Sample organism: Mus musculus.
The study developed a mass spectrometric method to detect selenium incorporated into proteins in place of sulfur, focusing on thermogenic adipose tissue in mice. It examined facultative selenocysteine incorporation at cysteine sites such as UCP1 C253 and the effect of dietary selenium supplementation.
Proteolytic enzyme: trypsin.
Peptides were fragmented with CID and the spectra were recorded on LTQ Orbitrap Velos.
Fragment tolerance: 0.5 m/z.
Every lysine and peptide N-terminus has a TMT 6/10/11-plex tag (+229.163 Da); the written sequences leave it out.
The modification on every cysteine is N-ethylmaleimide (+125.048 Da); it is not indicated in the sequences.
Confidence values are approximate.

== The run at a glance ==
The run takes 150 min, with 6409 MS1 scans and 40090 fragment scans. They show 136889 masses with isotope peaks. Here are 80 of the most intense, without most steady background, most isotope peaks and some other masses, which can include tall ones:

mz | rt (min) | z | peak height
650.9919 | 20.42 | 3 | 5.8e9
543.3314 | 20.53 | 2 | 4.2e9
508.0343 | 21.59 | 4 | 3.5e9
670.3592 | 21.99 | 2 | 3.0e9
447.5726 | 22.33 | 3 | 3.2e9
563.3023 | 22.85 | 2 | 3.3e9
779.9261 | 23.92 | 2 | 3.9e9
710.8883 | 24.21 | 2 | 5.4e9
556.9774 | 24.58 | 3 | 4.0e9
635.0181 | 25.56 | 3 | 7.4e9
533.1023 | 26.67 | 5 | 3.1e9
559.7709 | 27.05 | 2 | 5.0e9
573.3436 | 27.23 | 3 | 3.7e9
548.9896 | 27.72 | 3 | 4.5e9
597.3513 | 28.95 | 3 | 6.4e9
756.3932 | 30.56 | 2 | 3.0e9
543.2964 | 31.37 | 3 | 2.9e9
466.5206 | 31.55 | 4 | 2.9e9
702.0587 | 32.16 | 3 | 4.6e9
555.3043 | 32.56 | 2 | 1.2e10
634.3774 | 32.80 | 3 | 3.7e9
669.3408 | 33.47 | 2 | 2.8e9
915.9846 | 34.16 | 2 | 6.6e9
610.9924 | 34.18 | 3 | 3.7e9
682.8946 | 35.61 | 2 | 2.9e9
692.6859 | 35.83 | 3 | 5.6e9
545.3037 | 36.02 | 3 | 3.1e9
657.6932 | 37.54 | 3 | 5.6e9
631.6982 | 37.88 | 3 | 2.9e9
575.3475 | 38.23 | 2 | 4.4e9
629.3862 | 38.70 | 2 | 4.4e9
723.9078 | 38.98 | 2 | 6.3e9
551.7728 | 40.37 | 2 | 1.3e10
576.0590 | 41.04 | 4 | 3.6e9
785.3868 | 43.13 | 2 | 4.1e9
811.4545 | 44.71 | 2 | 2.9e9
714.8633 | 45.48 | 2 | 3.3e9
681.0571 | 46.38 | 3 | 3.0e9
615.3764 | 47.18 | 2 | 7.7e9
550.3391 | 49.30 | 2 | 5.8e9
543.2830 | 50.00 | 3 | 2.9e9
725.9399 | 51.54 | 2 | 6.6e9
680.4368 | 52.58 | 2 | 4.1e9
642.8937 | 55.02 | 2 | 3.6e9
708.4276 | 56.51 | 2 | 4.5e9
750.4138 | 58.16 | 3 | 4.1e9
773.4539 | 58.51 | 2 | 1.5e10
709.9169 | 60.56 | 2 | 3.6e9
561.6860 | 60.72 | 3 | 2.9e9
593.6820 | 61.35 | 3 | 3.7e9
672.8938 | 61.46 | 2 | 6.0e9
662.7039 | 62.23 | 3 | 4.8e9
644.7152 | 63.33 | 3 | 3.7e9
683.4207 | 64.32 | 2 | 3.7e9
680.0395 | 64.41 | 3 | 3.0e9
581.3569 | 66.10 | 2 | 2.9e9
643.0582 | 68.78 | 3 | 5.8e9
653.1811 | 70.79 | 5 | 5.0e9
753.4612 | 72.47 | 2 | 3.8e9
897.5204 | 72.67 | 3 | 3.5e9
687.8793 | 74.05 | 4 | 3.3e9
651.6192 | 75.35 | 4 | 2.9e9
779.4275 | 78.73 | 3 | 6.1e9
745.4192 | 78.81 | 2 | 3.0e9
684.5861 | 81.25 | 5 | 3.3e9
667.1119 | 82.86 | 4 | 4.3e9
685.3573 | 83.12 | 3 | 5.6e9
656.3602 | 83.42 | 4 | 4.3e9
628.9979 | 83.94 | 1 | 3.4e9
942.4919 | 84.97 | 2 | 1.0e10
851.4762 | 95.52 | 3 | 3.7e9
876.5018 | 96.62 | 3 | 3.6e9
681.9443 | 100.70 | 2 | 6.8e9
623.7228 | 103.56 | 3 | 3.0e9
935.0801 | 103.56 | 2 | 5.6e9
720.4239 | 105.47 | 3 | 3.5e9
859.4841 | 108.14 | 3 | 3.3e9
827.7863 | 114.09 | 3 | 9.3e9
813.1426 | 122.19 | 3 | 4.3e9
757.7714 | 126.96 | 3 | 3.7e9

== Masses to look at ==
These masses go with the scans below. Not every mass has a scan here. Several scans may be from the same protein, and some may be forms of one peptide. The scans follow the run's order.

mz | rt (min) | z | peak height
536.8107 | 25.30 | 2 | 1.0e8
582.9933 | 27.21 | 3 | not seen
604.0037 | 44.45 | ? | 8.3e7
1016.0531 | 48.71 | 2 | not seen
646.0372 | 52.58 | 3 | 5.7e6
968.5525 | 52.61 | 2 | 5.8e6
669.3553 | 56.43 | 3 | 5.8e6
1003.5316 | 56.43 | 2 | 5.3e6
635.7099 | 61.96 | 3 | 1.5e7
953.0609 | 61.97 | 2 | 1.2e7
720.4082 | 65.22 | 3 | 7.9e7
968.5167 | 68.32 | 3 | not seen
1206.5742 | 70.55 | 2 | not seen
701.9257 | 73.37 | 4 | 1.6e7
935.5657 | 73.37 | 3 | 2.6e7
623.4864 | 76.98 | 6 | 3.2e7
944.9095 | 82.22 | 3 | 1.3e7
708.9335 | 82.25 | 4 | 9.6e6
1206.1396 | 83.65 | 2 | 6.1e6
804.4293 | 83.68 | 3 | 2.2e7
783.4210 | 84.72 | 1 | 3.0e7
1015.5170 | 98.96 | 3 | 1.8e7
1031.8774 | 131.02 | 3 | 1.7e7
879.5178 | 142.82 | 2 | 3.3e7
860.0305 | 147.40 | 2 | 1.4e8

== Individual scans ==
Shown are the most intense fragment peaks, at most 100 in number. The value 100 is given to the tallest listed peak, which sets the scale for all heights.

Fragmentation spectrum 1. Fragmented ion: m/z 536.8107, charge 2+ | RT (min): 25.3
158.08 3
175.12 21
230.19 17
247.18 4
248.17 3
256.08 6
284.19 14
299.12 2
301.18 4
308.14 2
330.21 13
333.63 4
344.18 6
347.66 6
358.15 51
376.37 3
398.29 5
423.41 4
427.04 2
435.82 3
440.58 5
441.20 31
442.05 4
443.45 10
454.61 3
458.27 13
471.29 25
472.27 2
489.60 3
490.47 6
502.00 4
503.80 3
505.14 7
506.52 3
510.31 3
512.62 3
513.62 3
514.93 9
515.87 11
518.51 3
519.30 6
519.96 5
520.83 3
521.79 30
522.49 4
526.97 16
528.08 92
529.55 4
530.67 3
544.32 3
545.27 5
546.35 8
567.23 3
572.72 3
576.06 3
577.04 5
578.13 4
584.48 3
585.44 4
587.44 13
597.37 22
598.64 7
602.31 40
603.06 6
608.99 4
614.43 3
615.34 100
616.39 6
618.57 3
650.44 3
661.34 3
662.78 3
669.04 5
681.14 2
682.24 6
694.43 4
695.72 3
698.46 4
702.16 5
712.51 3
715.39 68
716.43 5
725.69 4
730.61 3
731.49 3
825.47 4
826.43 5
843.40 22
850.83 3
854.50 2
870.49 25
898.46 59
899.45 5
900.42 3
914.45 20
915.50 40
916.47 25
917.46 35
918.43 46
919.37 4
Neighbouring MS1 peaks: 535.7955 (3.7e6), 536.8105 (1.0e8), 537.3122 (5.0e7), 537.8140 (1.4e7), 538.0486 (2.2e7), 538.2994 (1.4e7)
Best hit: LNTGPWR
Assignment confidence: 0.85
Not ruled out: nothing close
From: Bifunctional peptidase and arginyl-hydroxylase JMJD5 (Kdm8, Q9CXT6)
Explained peaks: y1 (175.12) | y3 (458.27) | b4 (615.34) | b6 (898.46) | b4-H2O (597.37) | b5-H2O (694.43) | a4 (587.44) | a6 (870.49) | parent-H2O++ (528.08) | b6 isotope (899.45)

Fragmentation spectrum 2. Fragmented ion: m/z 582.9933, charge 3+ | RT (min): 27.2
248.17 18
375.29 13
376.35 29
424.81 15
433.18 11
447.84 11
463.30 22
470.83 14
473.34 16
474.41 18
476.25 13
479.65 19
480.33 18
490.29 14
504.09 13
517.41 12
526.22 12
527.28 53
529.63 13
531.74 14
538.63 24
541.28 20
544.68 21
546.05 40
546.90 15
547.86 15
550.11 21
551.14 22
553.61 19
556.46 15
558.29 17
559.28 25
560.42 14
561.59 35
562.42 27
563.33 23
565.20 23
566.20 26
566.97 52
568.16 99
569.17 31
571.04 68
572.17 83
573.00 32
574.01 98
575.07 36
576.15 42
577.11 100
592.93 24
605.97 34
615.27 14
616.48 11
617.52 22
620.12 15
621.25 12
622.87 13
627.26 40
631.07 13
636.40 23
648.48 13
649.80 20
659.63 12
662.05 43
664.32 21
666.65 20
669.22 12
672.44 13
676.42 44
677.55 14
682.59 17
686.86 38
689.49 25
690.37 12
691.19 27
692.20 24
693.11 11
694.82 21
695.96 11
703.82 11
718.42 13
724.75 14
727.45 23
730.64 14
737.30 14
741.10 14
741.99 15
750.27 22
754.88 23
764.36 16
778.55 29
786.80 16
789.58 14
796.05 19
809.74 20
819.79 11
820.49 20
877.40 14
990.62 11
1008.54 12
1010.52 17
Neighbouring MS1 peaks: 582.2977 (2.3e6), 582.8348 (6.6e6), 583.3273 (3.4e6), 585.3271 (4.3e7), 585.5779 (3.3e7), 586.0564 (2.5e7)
Best hit: AGNGQEATITVTVTR
Assignment confidence: 0.90
Not ruled out: nothing close
From: Basement membrane-specific heparan sulfate proteoglycan core protein (Hspg2, E9PZ16)
Explained peaks: y3 (375.29) | y4 (476.25) | y6 (676.42) | y7 (789.58) | y10++ (546.05) | b11++ (636.40) | b12++ (686.86) | b9-H2O++ (527.28) | parent-H2O+++ (577.11) | y6 isotope (677.55)

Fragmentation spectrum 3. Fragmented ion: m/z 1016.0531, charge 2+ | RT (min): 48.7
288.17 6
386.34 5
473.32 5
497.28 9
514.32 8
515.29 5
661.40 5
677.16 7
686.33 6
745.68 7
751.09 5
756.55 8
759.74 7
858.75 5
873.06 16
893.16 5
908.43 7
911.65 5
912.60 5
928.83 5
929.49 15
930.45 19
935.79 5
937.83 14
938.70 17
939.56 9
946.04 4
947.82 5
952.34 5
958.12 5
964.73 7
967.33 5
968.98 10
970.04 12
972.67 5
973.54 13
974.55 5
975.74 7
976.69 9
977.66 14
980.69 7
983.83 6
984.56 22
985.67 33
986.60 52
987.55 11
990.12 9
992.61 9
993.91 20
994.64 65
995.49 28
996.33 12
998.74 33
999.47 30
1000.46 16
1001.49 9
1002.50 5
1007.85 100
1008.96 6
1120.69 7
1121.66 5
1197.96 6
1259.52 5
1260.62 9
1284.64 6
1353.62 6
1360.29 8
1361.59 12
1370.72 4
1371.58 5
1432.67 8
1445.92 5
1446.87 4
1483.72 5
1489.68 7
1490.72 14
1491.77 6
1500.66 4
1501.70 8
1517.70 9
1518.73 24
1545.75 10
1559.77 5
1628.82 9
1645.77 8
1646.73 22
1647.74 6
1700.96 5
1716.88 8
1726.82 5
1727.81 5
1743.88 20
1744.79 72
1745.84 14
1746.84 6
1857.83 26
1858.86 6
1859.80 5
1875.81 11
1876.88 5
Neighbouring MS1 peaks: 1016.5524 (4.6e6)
Best hit: RTLATGYQYSFPELR
Assignment confidence: 0.99
Not ruled out: nothing close
From: Epimerase family protein SDR39U1 (Sdr39u1, Q5M8N4)
Explained peaks: y2 (288.17) | y4 (514.32) | y5 (661.40) | y7 (911.65) | y10 (1259.52) | y14 (1645.77) | b1 (386.34) | b7 (992.61) | b8 (1120.69) | b10 (1370.72) | b11 (1517.70) | b13 (1743.88) | y4-NH3 (497.28) | y14-NH3 (1628.82) | b10-NH3 (1353.62) | b11-NH3 (1500.66) | b13-NH3 (1726.82) | parent-NH3++ (1007.85) | b8 isotope (1121.66) | b13-NH3 isotope (1727.81)

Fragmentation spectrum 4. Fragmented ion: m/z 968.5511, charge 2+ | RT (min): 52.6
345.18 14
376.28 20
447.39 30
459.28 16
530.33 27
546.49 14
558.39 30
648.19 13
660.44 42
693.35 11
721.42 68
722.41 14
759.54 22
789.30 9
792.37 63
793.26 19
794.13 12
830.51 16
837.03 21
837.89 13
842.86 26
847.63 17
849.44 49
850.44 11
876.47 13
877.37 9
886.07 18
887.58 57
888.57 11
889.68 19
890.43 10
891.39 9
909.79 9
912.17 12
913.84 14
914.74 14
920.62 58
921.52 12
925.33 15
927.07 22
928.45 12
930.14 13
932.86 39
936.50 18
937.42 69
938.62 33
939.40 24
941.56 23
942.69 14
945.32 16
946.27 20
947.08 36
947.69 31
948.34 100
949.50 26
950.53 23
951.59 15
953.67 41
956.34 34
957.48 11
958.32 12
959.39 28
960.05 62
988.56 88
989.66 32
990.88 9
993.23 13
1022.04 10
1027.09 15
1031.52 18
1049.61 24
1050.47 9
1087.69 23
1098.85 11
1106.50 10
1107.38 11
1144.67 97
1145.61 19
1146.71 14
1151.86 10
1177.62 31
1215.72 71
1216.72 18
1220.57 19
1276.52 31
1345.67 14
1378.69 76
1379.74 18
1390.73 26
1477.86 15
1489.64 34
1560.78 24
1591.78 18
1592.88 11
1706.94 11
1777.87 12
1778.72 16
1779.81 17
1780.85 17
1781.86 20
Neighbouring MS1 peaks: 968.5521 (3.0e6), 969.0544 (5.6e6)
Best hit: DNVYAGVTGAVNVAK
Assignment confidence: 0.99
Not ruled out: nothing close
From: Perilipin-4 (Plin4, O88492)
Explained peaks: y1 (376.28) | y2 (447.39) | y3 (546.49) | y4 (660.44) | y5 (759.54) | y6 (830.51) | y7 (887.58) | y8 (988.56) | y9 (1087.69) | y10 (1144.67) | y11 (1215.72) | y12 (1378.69) | y13 (1477.86) | y14 (1591.78) | b1 (345.18) | b2 (459.28) | b3 (558.39) | b4 (721.42) | b5 (792.37) | b6 (849.44) | b7 (948.34) | b8 (1049.61) | b9 (1106.50) | b10 (1177.62) | b11 (1276.52) | b12 (1390.73) | b13 (1489.64) | b14 (1560.78) | b8-H2O (1031.52) | a3 (530.33) | a4 (693.35) | parent-H2O++ (959.39) | b4 isotope (722.41) | b5 isotope (793.26) | b6 isotope (850.44) | y7 isotope (888.57) | b7 isotope (949.50) | y8 isotope (989.66) | b8 isotope (1050.47) | y10 isotope (1145.61) | y11 isotope (1216.72) | y12 isotope (1379.74) | y14 isotope (1592.88)

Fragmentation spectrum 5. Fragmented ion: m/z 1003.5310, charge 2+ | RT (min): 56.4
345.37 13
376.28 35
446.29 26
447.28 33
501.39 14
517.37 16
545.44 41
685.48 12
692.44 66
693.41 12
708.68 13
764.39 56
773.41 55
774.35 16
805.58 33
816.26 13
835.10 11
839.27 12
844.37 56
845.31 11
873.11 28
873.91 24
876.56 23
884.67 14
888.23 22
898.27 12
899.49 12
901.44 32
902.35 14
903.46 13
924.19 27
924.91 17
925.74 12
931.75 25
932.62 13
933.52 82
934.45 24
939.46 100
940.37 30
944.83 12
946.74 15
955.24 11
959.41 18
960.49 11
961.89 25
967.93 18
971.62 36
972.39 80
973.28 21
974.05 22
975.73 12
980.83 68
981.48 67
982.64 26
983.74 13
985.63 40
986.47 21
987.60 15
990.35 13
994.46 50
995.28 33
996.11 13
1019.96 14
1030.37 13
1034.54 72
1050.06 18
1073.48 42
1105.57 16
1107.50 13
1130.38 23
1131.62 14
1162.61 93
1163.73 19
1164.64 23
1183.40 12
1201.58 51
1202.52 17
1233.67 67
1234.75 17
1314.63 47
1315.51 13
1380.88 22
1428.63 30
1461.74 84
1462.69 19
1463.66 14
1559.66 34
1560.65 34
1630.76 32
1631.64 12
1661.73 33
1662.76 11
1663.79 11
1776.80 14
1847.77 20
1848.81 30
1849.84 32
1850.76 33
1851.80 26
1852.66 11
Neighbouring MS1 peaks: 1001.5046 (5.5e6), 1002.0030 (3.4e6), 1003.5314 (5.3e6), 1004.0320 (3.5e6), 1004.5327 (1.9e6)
Best hit: DTVCAGATGAINMAK
Assignment confidence: 0.99
Not ruled out: nothing close
From: Perilipin-4 (Plin4, O88492)
Explained peaks: y1 (376.28) | y2 (447.28) | y4 (692.44) | y5 (805.58) | y6 (876.56) | y7 (933.52) | y8 (1034.54) | y9 (1105.57) | y10 (1162.61) | y11 (1233.67) | y12 (1461.74) | y14 (1661.73) | b2 (446.29) | b4 (773.41) | b5 (844.37) | b6 (901.44) | b7 (972.39) | b8 (1073.48) | b9 (1130.38) | b10 (1201.58) | b11 (1314.63) | b12 (1428.63) | b13 (1559.66) | b14 (1630.76) | a3 (517.37) | parent-H2O++ (994.46) | y4 isotope (693.41) | b4 isotope (774.35) | b5 isotope (845.31) | b6 isotope (902.35) | y7 isotope (934.45) | b7 isotope (973.28) | y10 isotope (1163.73) | b10 isotope (1202.52) | y11 isotope (1234.75) | b11 isotope (1315.51) | y12 isotope (1462.69) | b14 isotope (1631.64) | y14 isotope (1662.76)

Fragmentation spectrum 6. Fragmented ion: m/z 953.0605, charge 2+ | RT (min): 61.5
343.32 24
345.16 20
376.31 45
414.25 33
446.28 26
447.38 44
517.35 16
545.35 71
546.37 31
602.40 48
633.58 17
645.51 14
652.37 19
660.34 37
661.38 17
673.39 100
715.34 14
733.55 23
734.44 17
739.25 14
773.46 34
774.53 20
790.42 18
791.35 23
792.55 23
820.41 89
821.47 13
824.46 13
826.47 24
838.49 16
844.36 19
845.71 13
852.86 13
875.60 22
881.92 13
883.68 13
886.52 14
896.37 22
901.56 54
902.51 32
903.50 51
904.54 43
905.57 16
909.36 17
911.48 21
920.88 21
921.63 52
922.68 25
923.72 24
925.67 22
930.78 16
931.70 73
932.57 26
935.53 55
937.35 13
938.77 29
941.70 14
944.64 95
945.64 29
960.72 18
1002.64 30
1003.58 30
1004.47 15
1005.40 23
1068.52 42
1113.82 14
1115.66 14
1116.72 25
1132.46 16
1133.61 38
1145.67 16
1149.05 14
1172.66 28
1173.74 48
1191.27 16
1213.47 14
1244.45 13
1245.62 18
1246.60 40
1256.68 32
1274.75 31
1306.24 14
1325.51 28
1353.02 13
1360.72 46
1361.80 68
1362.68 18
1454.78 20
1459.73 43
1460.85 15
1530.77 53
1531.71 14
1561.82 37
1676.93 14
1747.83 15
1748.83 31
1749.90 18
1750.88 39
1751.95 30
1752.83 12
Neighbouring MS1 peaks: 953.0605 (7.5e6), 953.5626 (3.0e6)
Best hit: DTVSTGLTGALNVAK
Assignment confidence: 0.99
Not ruled out: nothing close
From: a variant or close relative of Perilipin-4 (Plin4, O88492)
Explained peaks: y1 (376.31) | y2 (447.38) | y4 (660.34) | y5 (773.46) | y7 (901.56) | y8 (1002.64) | y9 (1115.66) | y10 (1172.66) | y12 (1360.72) | y13 (1459.73) | b1 (345.16) | b2 (446.28) | b3 (545.35) | b6 (790.42) | b7 (903.50) | b10 (1132.46) | b11 (1245.62) | y6-H2O (826.47) | b5-H2O (715.34) | a3 (517.35) | y4 isotope (661.38) | y5 isotope (774.53) | y7 isotope (902.51) | y13 isotope (1460.85)

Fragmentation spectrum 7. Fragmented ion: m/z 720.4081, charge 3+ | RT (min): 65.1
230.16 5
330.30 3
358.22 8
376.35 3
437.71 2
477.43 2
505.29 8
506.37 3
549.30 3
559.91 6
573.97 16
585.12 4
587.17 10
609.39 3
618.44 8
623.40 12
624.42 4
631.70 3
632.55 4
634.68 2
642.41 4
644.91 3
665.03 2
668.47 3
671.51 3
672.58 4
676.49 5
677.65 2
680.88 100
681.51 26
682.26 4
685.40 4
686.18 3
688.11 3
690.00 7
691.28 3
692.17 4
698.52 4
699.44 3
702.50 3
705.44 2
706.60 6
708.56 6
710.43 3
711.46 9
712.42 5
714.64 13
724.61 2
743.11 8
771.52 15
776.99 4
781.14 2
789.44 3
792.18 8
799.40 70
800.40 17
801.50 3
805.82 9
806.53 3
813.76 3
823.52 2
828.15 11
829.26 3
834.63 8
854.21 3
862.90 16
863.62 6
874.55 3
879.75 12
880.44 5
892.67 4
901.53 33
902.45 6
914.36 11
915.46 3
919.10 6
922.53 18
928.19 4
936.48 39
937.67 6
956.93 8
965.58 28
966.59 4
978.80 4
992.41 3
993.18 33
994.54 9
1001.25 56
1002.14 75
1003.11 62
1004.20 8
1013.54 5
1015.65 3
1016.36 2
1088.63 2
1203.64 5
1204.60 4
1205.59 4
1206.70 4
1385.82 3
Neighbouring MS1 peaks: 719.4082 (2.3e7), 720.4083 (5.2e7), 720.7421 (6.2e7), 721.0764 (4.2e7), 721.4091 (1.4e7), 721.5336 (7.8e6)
Best hit: QFLGNKVDSYGGFLR
Assignment confidence: 0.99
Not ruled out: nothing close
From: Basement membrane-specific heparan sulfate proteoglycan core protein (Hspg2, E9PZ16)
Explained peaks: y5 (549.30) | y7 (799.40) | y8 (914.36) | y9 (1013.54) | y13++ (828.15) | y14++ (901.53) | b1 (358.22) | b2 (505.29) | b3 (618.44) | b5 (789.44) | b6++ (573.97) | b7++ (623.40) | b8++ (680.88) | b9++ (724.61) | b10++ (805.82) | b11++ (834.63) | b12++ (862.90) | b13++ (936.48) | b14++ (993.18) | a1 (330.30) | y12++ or b5-H2O (771.52) | parent-H2O+++ (714.64) | b2 isotope (506.37) | y7 isotope (800.40) | y8 isotope (915.46)

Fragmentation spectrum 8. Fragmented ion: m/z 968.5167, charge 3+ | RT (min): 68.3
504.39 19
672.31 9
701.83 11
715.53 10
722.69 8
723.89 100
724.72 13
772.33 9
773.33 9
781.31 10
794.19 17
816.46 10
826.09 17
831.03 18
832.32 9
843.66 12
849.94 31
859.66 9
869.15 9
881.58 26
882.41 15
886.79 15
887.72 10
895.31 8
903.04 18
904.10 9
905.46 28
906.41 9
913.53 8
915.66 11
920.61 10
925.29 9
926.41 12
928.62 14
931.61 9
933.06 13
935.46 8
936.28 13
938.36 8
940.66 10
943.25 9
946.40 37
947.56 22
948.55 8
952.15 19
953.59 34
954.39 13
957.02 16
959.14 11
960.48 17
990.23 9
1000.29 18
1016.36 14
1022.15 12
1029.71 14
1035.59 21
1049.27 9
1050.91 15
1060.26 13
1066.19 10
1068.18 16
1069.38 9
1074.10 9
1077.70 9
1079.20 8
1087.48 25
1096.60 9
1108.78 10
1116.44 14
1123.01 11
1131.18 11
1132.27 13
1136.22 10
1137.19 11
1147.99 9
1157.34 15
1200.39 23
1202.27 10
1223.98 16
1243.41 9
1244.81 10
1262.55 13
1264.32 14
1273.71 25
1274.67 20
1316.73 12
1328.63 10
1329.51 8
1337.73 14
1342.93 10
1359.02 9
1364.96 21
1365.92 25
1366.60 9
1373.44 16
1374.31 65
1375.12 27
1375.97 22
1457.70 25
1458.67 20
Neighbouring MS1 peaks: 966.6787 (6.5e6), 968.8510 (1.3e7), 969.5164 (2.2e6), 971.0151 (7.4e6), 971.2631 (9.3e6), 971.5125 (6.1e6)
Best hit: QVQSLTCEVDALKGTNESLER
Assignment confidence: 0.99
Not ruled out: nothing close
From: Vimentin (Vim, P20152)
Explained peaks: y4 (504.39) | y8 (905.46) | y11++ (723.89) | y13++ (831.03) | y16++ (1060.26) | y20++ (1273.71) | b4 (672.31) | b10 (1457.70) | b13++ (1000.29) | b15++ (1079.20) | b16++ (1136.22) | b7-H2O (1096.60) | y8 isotope (906.41) | b10 isotope (1458.67)

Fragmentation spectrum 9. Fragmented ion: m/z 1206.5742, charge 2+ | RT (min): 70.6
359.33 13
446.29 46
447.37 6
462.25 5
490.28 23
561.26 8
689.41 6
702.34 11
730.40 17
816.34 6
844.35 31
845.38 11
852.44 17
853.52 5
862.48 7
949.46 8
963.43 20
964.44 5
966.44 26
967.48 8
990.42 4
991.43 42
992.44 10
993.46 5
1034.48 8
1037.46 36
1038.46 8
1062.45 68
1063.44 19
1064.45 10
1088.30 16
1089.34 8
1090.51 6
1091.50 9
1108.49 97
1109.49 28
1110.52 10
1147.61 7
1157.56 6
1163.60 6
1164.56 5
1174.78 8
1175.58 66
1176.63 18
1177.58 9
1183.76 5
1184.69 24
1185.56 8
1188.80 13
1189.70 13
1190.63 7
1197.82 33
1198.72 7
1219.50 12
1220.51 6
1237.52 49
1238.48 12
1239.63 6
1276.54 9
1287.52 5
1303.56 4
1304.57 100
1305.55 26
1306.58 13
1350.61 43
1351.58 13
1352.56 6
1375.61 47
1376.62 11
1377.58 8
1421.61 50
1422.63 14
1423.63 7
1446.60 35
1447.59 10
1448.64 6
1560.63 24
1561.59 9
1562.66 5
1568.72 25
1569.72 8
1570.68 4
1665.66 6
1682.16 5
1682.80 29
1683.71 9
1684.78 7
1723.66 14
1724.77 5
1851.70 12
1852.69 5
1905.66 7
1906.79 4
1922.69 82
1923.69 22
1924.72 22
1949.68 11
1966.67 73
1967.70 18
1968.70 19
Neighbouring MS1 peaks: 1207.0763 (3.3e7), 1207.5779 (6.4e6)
Best hit: EME[Dehydrated]ENFALEAANYQDTIGR
Assignment confidence: 0.45
Not ruled out: EMEE[Dehydrated]NFALEAANYQDTIGR (0.45)
Positional isomers that this scan does not fully resolve.
From: Vimentin (Vim, P20152)
Explained peaks for the leading candidate: y4 (446.29) | y5 (561.26) | y6 (689.41) | y7 (852.44) | y8 (966.44) | y9 (1037.46) | y10 (1108.49) | y11 (1237.52) | y12 (1350.61) | y13 (1421.61) | y14 (1568.72) | y15 (1682.80) | y17 (1922.69) | b1 (359.33) | b2 (490.28) | b4 (730.40) | b5 (844.35) | b6 (991.43) | b7 (1062.45) | b8 (1175.58) | b9 (1304.57) | b10 (1375.61) | b11 (1446.60) | b12 (1560.63) | b13 (1723.66) | b14 (1851.70) | y8-NH3 (949.46) | y10-NH3 (1091.50) | y11-H2O (1219.50) | y15-NH3 (1665.66) | b8-H2O (1157.56) | b9-NH3 (1287.52) | a2 (462.25) | a4 (702.34) | a5 (816.34) | a6 (963.43) | a7 (1034.48) | a8 (1147.61) | a9 (1276.54) | parent-H2O++ (1197.82) | y4 isotope (447.37) | b5 isotope (845.38) | y7 isotope (853.52) | y8 isotope (967.48) | b6 isotope (992.44) | y9 isotope (1038.46) | b7 isotope (1063.44) | y10 isotope (1109.49) | b8 isotope (1176.63) | y11 isotope (1238.48) | b9 isotope (1305.55) | y12 isotope (1351.58) | b10 isotope (1376.62) | y13 isotope (1422.63) | b11 isotope (1447.59) | b12 isotope (1561.59) | y14 isotope (1569.72) | y15 isotope (1683.71) | b13 isotope (1724.77) | b14 isotope (1852.69) | y17 isotope (1923.69)

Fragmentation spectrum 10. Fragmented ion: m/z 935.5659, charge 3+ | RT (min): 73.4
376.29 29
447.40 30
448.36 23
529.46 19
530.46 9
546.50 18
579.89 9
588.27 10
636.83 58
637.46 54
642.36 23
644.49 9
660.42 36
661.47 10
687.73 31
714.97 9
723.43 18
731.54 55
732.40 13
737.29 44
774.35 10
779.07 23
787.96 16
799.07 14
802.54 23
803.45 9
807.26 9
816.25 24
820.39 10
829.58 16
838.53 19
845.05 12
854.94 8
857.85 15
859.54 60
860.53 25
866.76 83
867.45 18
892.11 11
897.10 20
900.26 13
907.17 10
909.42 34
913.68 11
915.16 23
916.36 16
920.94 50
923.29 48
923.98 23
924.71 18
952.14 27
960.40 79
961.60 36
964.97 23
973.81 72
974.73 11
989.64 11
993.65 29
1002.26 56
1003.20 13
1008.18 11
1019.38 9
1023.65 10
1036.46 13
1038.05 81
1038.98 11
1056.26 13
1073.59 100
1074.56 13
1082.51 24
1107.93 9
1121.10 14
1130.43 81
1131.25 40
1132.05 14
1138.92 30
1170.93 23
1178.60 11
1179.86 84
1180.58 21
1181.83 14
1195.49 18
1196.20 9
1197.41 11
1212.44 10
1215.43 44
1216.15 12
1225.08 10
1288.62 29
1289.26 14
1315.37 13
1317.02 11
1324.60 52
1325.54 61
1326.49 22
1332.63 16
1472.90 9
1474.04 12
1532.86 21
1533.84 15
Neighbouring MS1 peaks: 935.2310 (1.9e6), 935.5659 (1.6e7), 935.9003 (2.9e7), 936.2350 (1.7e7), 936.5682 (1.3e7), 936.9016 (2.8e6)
Best hit: SVLLGTKDTVTTGLTGAANVAK
Assignment confidence: 0.99
Not ruled out: nothing close
From: Perilipin-4 (Plin4, O88492)
Explained peaks: y1 (376.29) | y2 (447.40) | y3 (546.50) | y4 (660.42) | y5 (731.54) | y6 (802.54) | y7 (859.54) | y8 (960.40) | y9 (1073.59) | y12 (1332.63) | y14 (1532.86) | y18++ (1082.51) | y19++ (1138.92) | y20++ (1195.49) | b8++ (636.83) | b9++ (687.73) | b10 (1472.90) | b10++ (737.29) | b13++ (866.76) | b14++ (923.29) | b15++ (973.81) | b16++ (1002.26) | b17++ (1038.05) | b20++ (1179.86) | b21++ (1215.43) | b4 or y4-H2O (642.36) | b19++ or y10 (1130.43) | y4 isotope (661.47) | y5 isotope (732.40) | y6 isotope (803.45) | y7 isotope (860.53) | y9 isotope (1074.56) | y14 isotope (1533.84)

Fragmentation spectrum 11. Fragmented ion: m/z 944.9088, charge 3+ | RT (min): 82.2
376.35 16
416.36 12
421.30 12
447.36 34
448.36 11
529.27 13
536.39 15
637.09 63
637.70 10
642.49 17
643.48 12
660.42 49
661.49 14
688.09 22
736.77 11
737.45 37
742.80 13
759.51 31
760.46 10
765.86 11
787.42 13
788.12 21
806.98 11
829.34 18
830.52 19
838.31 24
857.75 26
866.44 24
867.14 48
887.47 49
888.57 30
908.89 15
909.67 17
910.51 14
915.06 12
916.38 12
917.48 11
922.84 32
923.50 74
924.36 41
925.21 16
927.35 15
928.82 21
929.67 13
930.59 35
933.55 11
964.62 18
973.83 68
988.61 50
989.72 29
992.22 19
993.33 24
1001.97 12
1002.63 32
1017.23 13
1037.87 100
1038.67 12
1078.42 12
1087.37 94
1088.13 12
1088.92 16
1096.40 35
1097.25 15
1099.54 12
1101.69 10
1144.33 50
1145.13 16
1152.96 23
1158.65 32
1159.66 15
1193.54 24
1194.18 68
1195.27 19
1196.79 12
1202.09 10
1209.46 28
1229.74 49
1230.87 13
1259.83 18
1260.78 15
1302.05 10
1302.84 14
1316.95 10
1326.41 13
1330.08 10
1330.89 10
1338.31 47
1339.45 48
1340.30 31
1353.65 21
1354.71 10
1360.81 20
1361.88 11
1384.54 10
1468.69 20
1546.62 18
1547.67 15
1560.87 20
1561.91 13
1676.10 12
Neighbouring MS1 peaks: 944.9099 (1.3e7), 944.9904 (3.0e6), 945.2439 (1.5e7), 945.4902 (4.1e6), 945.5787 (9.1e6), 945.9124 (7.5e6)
Best hit: SVLIGTKDTVTTGLTGAVNVAK
Assignment confidence: 0.99
Not ruled out: nothing close
From: Perilipin-4 (Plin4, O88492)
Explained peaks: y1 (376.35) | y2 (447.36) | y4 (660.42) | y5 (759.51) | y6 (830.52) | y7 (887.47) | y8 (988.61) | y9 (1101.69) | y10 (1158.65) | y11 (1259.83) | y12 (1360.81) | y14 (1560.87) | y16++ (1017.23) | y18++ (1096.40) | y19++ (1152.96) | y20++ (1209.46) | b2 (416.36) | b8++ (637.09) | b10++ (737.45) | b11++ (787.42) | b13++ (866.44) | b14++ (923.50) | b15++ (973.83) | b17++ (1037.87) | b18++ (1087.37) | b19++ (1144.33) | b20++ (1194.18) | b15-H2O++ (964.62) | b4 or y4-H2O (642.49) | b12++ or y15++ (838.31) | y2 isotope (448.36) | y4 isotope (661.49) | y5 isotope (760.46) | y7 isotope (888.57) | y8 isotope (989.72) | y10 isotope (1159.66) | y11 isotope (1260.78) | y12 isotope (1361.88) | y14 isotope (1561.91)

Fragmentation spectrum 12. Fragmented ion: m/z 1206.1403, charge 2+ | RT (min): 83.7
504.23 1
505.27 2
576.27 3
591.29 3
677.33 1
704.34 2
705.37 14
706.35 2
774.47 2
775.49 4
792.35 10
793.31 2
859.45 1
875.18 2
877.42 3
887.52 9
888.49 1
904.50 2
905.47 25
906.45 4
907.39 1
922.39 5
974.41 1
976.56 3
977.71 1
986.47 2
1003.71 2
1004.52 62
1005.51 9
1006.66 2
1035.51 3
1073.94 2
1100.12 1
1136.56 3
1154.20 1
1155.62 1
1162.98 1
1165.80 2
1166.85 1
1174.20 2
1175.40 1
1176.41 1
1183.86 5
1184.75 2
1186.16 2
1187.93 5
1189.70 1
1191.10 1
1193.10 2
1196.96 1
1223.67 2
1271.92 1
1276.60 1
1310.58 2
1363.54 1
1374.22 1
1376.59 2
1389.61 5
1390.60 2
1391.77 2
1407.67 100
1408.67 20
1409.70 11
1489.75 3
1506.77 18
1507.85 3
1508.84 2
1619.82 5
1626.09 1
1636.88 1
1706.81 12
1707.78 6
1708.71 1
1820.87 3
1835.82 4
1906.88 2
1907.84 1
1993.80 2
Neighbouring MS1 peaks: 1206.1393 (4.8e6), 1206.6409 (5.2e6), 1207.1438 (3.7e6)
Best hit: STSAESLVPSSTIFALSSGQGR
Assignment confidence: 0.99
Not ruled out: nothing close
From: 5-taurinomethyluridine-[tRNA] synthase subunit GTPB3, mitochondrial (Gtpbp3, Q923K4)
Explained peaks: y5 (504.23) | y6 (591.29) | y7 (704.34) | y8 (775.49) | y9 (922.39) | y10 (1035.51) | y11 (1136.56) | y13 (1310.58) | y14 (1407.67) | y15 (1506.77) | y16 (1619.82) | y17 (1706.81) | y18 (1835.82) | b4 (576.27) | b5 (705.37) | b6 (792.35) | b7 (905.47) | b8 (1004.52) | b16 (1820.87) | y14-H2O (1389.61) | b6-H2O (774.47) | b7-H2O (887.52) | a7 (877.42) | a8 (976.56) | b5 isotope (706.35) | b6 isotope (793.31) | b7-H2O isotope (888.49) | b7 isotope (906.45) | b8 isotope (1005.51) | y14 isotope (1408.67) | y15 isotope (1507.85)

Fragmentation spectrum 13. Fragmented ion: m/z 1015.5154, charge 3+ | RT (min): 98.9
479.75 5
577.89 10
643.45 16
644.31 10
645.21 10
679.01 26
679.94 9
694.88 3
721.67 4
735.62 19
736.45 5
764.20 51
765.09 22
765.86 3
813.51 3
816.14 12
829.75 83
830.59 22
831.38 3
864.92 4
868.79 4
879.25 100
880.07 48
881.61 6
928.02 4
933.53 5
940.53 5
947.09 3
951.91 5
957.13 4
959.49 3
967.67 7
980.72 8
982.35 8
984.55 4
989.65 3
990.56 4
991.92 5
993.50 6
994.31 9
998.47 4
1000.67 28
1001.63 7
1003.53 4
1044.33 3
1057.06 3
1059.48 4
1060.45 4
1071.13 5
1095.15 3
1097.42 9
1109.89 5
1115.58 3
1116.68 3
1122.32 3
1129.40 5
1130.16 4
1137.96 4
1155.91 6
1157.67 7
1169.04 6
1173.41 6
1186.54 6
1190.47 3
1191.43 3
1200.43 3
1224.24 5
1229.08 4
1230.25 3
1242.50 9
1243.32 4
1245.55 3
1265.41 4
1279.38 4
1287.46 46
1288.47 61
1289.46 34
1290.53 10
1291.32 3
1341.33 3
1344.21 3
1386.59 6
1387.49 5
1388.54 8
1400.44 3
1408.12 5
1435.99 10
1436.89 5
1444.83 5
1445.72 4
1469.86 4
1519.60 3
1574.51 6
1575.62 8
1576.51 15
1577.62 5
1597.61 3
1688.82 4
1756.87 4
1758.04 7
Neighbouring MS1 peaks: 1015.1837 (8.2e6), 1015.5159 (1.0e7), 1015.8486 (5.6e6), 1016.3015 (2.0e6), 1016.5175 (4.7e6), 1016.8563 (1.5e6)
Best hit: EEIKPVMALGMVPM[Oxidation]CSYQMER picked at isotope +3
Assignment confidence: 0.70
Not ruled out: EEIKPVMALGM[Oxidation]VPMCSYQMER picked at isotope +3 (0.10); EEIKPVMALGMVP[Oxidation]MCSYQMER picked at isotope +3 (0.10)
Positional isomers that this scan does not fully resolve.
From: Carnitine O-palmitoyltransferase 1, muscle isoform (Cpt1b, Q924X2)
Explained peaks for the leading candidate: y6 (813.51) | y16++ (994.31) | b6++ (577.89) | b8++ (679.01) | b9 (1469.86) | b9++ (735.62) | b10++ (764.20) | b11++ (829.75) | b7++ or y9++ (643.45) | b12++ or y14++ (879.25)

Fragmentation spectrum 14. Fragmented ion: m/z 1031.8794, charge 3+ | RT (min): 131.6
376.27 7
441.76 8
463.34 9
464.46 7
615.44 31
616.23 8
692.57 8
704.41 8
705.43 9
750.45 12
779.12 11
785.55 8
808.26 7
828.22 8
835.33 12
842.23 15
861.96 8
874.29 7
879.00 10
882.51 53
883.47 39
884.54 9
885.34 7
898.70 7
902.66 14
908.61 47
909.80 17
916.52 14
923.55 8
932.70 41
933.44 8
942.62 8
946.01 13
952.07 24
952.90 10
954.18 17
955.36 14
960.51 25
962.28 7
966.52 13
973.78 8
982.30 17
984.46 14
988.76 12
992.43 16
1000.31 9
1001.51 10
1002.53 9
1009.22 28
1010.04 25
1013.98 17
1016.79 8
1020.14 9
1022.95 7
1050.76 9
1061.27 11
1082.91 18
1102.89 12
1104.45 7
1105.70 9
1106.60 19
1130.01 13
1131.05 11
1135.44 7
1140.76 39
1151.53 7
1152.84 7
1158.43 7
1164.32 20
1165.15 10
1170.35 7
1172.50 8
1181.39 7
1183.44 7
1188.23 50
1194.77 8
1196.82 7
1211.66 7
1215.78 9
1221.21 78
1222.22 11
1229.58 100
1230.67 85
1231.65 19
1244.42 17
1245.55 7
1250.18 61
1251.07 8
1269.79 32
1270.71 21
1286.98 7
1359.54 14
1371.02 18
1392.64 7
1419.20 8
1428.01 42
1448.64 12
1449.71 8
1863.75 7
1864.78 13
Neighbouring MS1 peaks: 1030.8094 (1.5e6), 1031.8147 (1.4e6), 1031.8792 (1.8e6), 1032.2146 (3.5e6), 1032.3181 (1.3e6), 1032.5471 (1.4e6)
Best hit: VPAGSAAVFPCMASGYPTPAITWSK picked at isotope +1
Assignment confidence: 0.80
Not ruled out: nothing close
From: Basement membrane-specific heparan sulfate proteoglycan core protein (Hspg2, E9PZ16), if the peptide is right
Explained peaks: y1 (376.27) | y2 (463.34) | y4 (750.45) | y9 (1229.58) | y9++ (615.44) | y10 (1392.64) | y15++ (984.46) | y21++ (1269.79) | b8 (882.51) | b13++ (779.12) | b16 (1863.75) | b16++ (932.70) | b21++ (1172.50) | b24++ (1359.54) | y6-H2O (916.52) | y9-H2O (1211.66) | b16-H2O++ (923.55) | y9 isotope (1230.67)

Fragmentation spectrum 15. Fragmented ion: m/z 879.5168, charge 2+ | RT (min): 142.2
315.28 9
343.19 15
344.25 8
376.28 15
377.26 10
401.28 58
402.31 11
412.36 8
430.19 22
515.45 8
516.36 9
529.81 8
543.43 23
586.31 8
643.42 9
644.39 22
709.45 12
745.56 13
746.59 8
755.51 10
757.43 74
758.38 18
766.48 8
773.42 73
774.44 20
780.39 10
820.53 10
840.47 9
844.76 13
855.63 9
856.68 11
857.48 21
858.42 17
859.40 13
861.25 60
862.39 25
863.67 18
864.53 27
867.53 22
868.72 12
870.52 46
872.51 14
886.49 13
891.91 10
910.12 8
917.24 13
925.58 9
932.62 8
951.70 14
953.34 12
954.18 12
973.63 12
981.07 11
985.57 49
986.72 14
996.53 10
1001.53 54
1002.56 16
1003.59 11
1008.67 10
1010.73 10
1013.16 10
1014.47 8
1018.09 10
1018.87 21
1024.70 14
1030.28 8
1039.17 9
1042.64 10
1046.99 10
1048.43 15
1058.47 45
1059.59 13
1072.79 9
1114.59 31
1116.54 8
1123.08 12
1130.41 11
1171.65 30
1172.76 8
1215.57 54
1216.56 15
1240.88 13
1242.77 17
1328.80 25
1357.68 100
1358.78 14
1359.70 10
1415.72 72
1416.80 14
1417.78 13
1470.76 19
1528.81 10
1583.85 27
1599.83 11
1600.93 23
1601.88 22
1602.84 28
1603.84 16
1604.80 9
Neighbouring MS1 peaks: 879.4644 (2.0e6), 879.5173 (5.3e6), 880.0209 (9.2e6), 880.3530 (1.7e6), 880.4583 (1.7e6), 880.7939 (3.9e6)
Best hit: LSLTEVEGLADLIR
Assignment confidence: 0.99
Not ruled out: nothing close
From: 5-taurinomethyluridine-[tRNA] synthase subunit GTPB3, mitochondrial (Gtpbp3, Q923K4)
Explained peaks: y3 (401.28) | y4 (516.36) | y7 (757.43) | y8 (886.49) | y9 (985.57) | y10 (1114.59) | y11 (1215.57) | y12 (1328.80) | y13 (1415.72) | b1 (343.19) | b2 (430.19) | b3 (543.43) | b4 (644.39) | b5 (773.42) | b6 (872.51) | b7 (1001.53) | b8 (1058.47) | b9 (1171.65) | b10 (1242.77) | b11 (1357.68) | b12 (1470.76) | b13 (1583.85) | b5-H2O (755.51) | a1 (315.28) | a3 (515.45) | parent-H2O++ (870.52) | y7 isotope (758.38) | b5 isotope (774.44) | y9 isotope (986.72) | b7 isotope (1002.56) | b8 isotope (1059.59) | b9 isotope (1172.76) | y11 isotope (1216.56) | b11 isotope (1358.78) | y13 isotope (1416.80)

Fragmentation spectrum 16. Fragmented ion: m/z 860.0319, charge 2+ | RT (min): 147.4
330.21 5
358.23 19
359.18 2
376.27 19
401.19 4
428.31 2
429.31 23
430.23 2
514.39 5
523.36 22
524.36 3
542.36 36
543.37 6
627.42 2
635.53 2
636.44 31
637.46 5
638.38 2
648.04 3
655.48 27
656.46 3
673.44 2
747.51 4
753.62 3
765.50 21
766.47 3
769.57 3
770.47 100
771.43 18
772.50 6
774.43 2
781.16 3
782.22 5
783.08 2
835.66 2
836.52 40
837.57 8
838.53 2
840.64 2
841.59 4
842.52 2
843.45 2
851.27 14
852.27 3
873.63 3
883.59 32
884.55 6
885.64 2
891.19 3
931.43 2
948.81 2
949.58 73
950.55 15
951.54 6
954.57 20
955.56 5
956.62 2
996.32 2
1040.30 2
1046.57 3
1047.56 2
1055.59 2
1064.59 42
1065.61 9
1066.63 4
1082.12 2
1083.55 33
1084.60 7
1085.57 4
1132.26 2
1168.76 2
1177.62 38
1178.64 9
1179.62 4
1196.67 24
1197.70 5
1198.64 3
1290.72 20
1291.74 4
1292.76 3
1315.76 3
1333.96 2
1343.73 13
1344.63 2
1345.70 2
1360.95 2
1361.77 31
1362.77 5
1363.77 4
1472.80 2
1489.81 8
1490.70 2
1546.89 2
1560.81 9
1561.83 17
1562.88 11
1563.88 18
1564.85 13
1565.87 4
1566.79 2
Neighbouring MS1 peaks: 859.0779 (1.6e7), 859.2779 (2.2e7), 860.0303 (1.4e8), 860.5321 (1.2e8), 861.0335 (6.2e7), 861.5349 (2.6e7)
Best hit: QALLDIAELFK
Assignment confidence: 0.99
Not ruled out: nothing close
From: Carnitine O-palmitoyltransferase 1, muscle isoform (Cpt1b, Q924X2)
Explained peaks: y1 (376.27) | y2 (523.36) | y3 (636.44) | y4 (765.50) | y5 (836.52) | y6 (949.58) | y7 (1064.59) | y8 (1177.62) | y9 (1290.72) | y10 (1361.77) | b1 (358.23) | b2 (429.31) | b3 (542.36) | b4 (655.48) | b5 (770.47) | b6 (883.59) | b7 (954.57) | b8 (1083.55) | b9 (1196.67) | b10 (1343.73) | y4-H2O (747.51) | y7-H2O (1046.57) | a1 (330.21) | a2 (401.19) | a3 (514.39) | a4 (627.42) | a8 (1055.59) | a10 (1315.76) | parent-H2O++ (851.27) | b2 isotope (430.23) | b3 isotope (543.37) | b4 isotope (656.46) | y4 isotope (766.47) | b5 isotope (771.43) | y5 isotope (837.57) | b6 isotope (884.55) | y6 isotope (950.55) | b7 isotope (955.56) | b8 isotope (1084.60) | y8 isotope (1178.64) | b9 isotope (1197.70) | y9 isotope (1291.74) | b10 isotope (1344.63) | y10 isotope (1362.77)

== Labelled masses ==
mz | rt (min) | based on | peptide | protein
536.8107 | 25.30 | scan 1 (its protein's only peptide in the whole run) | LNTGPWR | Kdm8 (rests on one peptide)
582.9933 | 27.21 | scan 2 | AGNGQEATITVTVTR | Hspg2
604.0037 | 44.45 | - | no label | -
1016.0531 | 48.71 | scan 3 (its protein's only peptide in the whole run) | RTLATGYQYSFPELR | Sdr39u1 (rests on one peptide)
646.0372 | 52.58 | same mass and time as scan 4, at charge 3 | DNVYAGVTGAVNVAK | Plin4
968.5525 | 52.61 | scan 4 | DNVYAGVTGAVNVAK | Plin4
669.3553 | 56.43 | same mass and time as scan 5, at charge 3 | DTVCAGATGAINMAK | Plin4
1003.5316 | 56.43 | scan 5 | DTVCAGATGAINMAK | Plin4
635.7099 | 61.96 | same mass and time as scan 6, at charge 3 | DTVSTGLTGALNVAK | a variant or close relative of Plin4
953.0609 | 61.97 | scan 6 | DTVSTGLTGALNVAK | a variant or close relative of Plin4
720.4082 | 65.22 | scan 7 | QFLGNKVDSYGGFLR | Hspg2
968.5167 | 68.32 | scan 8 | QVQSLTCEVDALKGTNESLER | Vim
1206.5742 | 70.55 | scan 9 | EME[Dehydrated]ENFALEAANYQDTIGR (site uncertain) | Vim
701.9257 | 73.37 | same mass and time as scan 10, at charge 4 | SVLLGTKDTVTTGLTGAANVAK | Plin4
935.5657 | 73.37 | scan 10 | SVLLGTKDTVTTGLTGAANVAK | Plin4
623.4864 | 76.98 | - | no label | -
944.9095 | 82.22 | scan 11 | SVLIGTKDTVTTGLTGAVNVAK | Plin4
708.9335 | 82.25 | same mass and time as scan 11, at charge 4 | SVLIGTKDTVTTGLTGAVNVAK | Plin4
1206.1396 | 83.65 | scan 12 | STSAESLVPSSTIFALSSGQGR | Gtpbp3
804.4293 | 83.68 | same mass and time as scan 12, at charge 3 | STSAESLVPSSTIFALSSGQGR | Gtpbp3
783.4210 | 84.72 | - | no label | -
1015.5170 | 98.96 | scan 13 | EEIKPVMALGMVPM[Oxidation]CSYQMER picked at isotope +3 (site uncertain) | Cpt1b
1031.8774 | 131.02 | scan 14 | VPAGSAAVFPCMASGYPTPAITWSK picked at isotope +1 (uncertain) | Hspg2, if the peptide is right
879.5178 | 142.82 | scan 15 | LSLTEVEGLADLIR | Gtpbp3
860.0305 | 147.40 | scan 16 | QALLDIAELFK | Cpt1b

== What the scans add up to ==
- Scans 2 and 7: 2 peptides of Basement membrane-specific heparan sulfate proteoglycan core protein (Hspg2, E9PZ16). These scans cover residues 601-615 and 2313-2327 of its 4383 residues. Scan 14 may belong here too.
- Scans 4, 5, 6, 10 and 11: 5 peptides of Perilipin-4 (Plin4, O88492) or of its close relatives.
- Scans 8 and 9: 2 peptides of Vimentin (Vim, P20152). These scans cover residues 322-342 and 346-364 of its 466 residues.
- Scans 12 and 15: 2 peptides of 5-taurinomethyluridine-[tRNA] synthase subunit GTPB3, mitochondrial (Gtpbp3, Q923K4). These scans cover residues 24-45 and 153-166 of its 492 residues.
- Scans 13 and 16: 2 peptides of Carnitine O-palmitoyltransferase 1, muscle isoform (Cpt1b, Q924X2). These scans cover residues 291-311 and 756-766 of its 772 residues.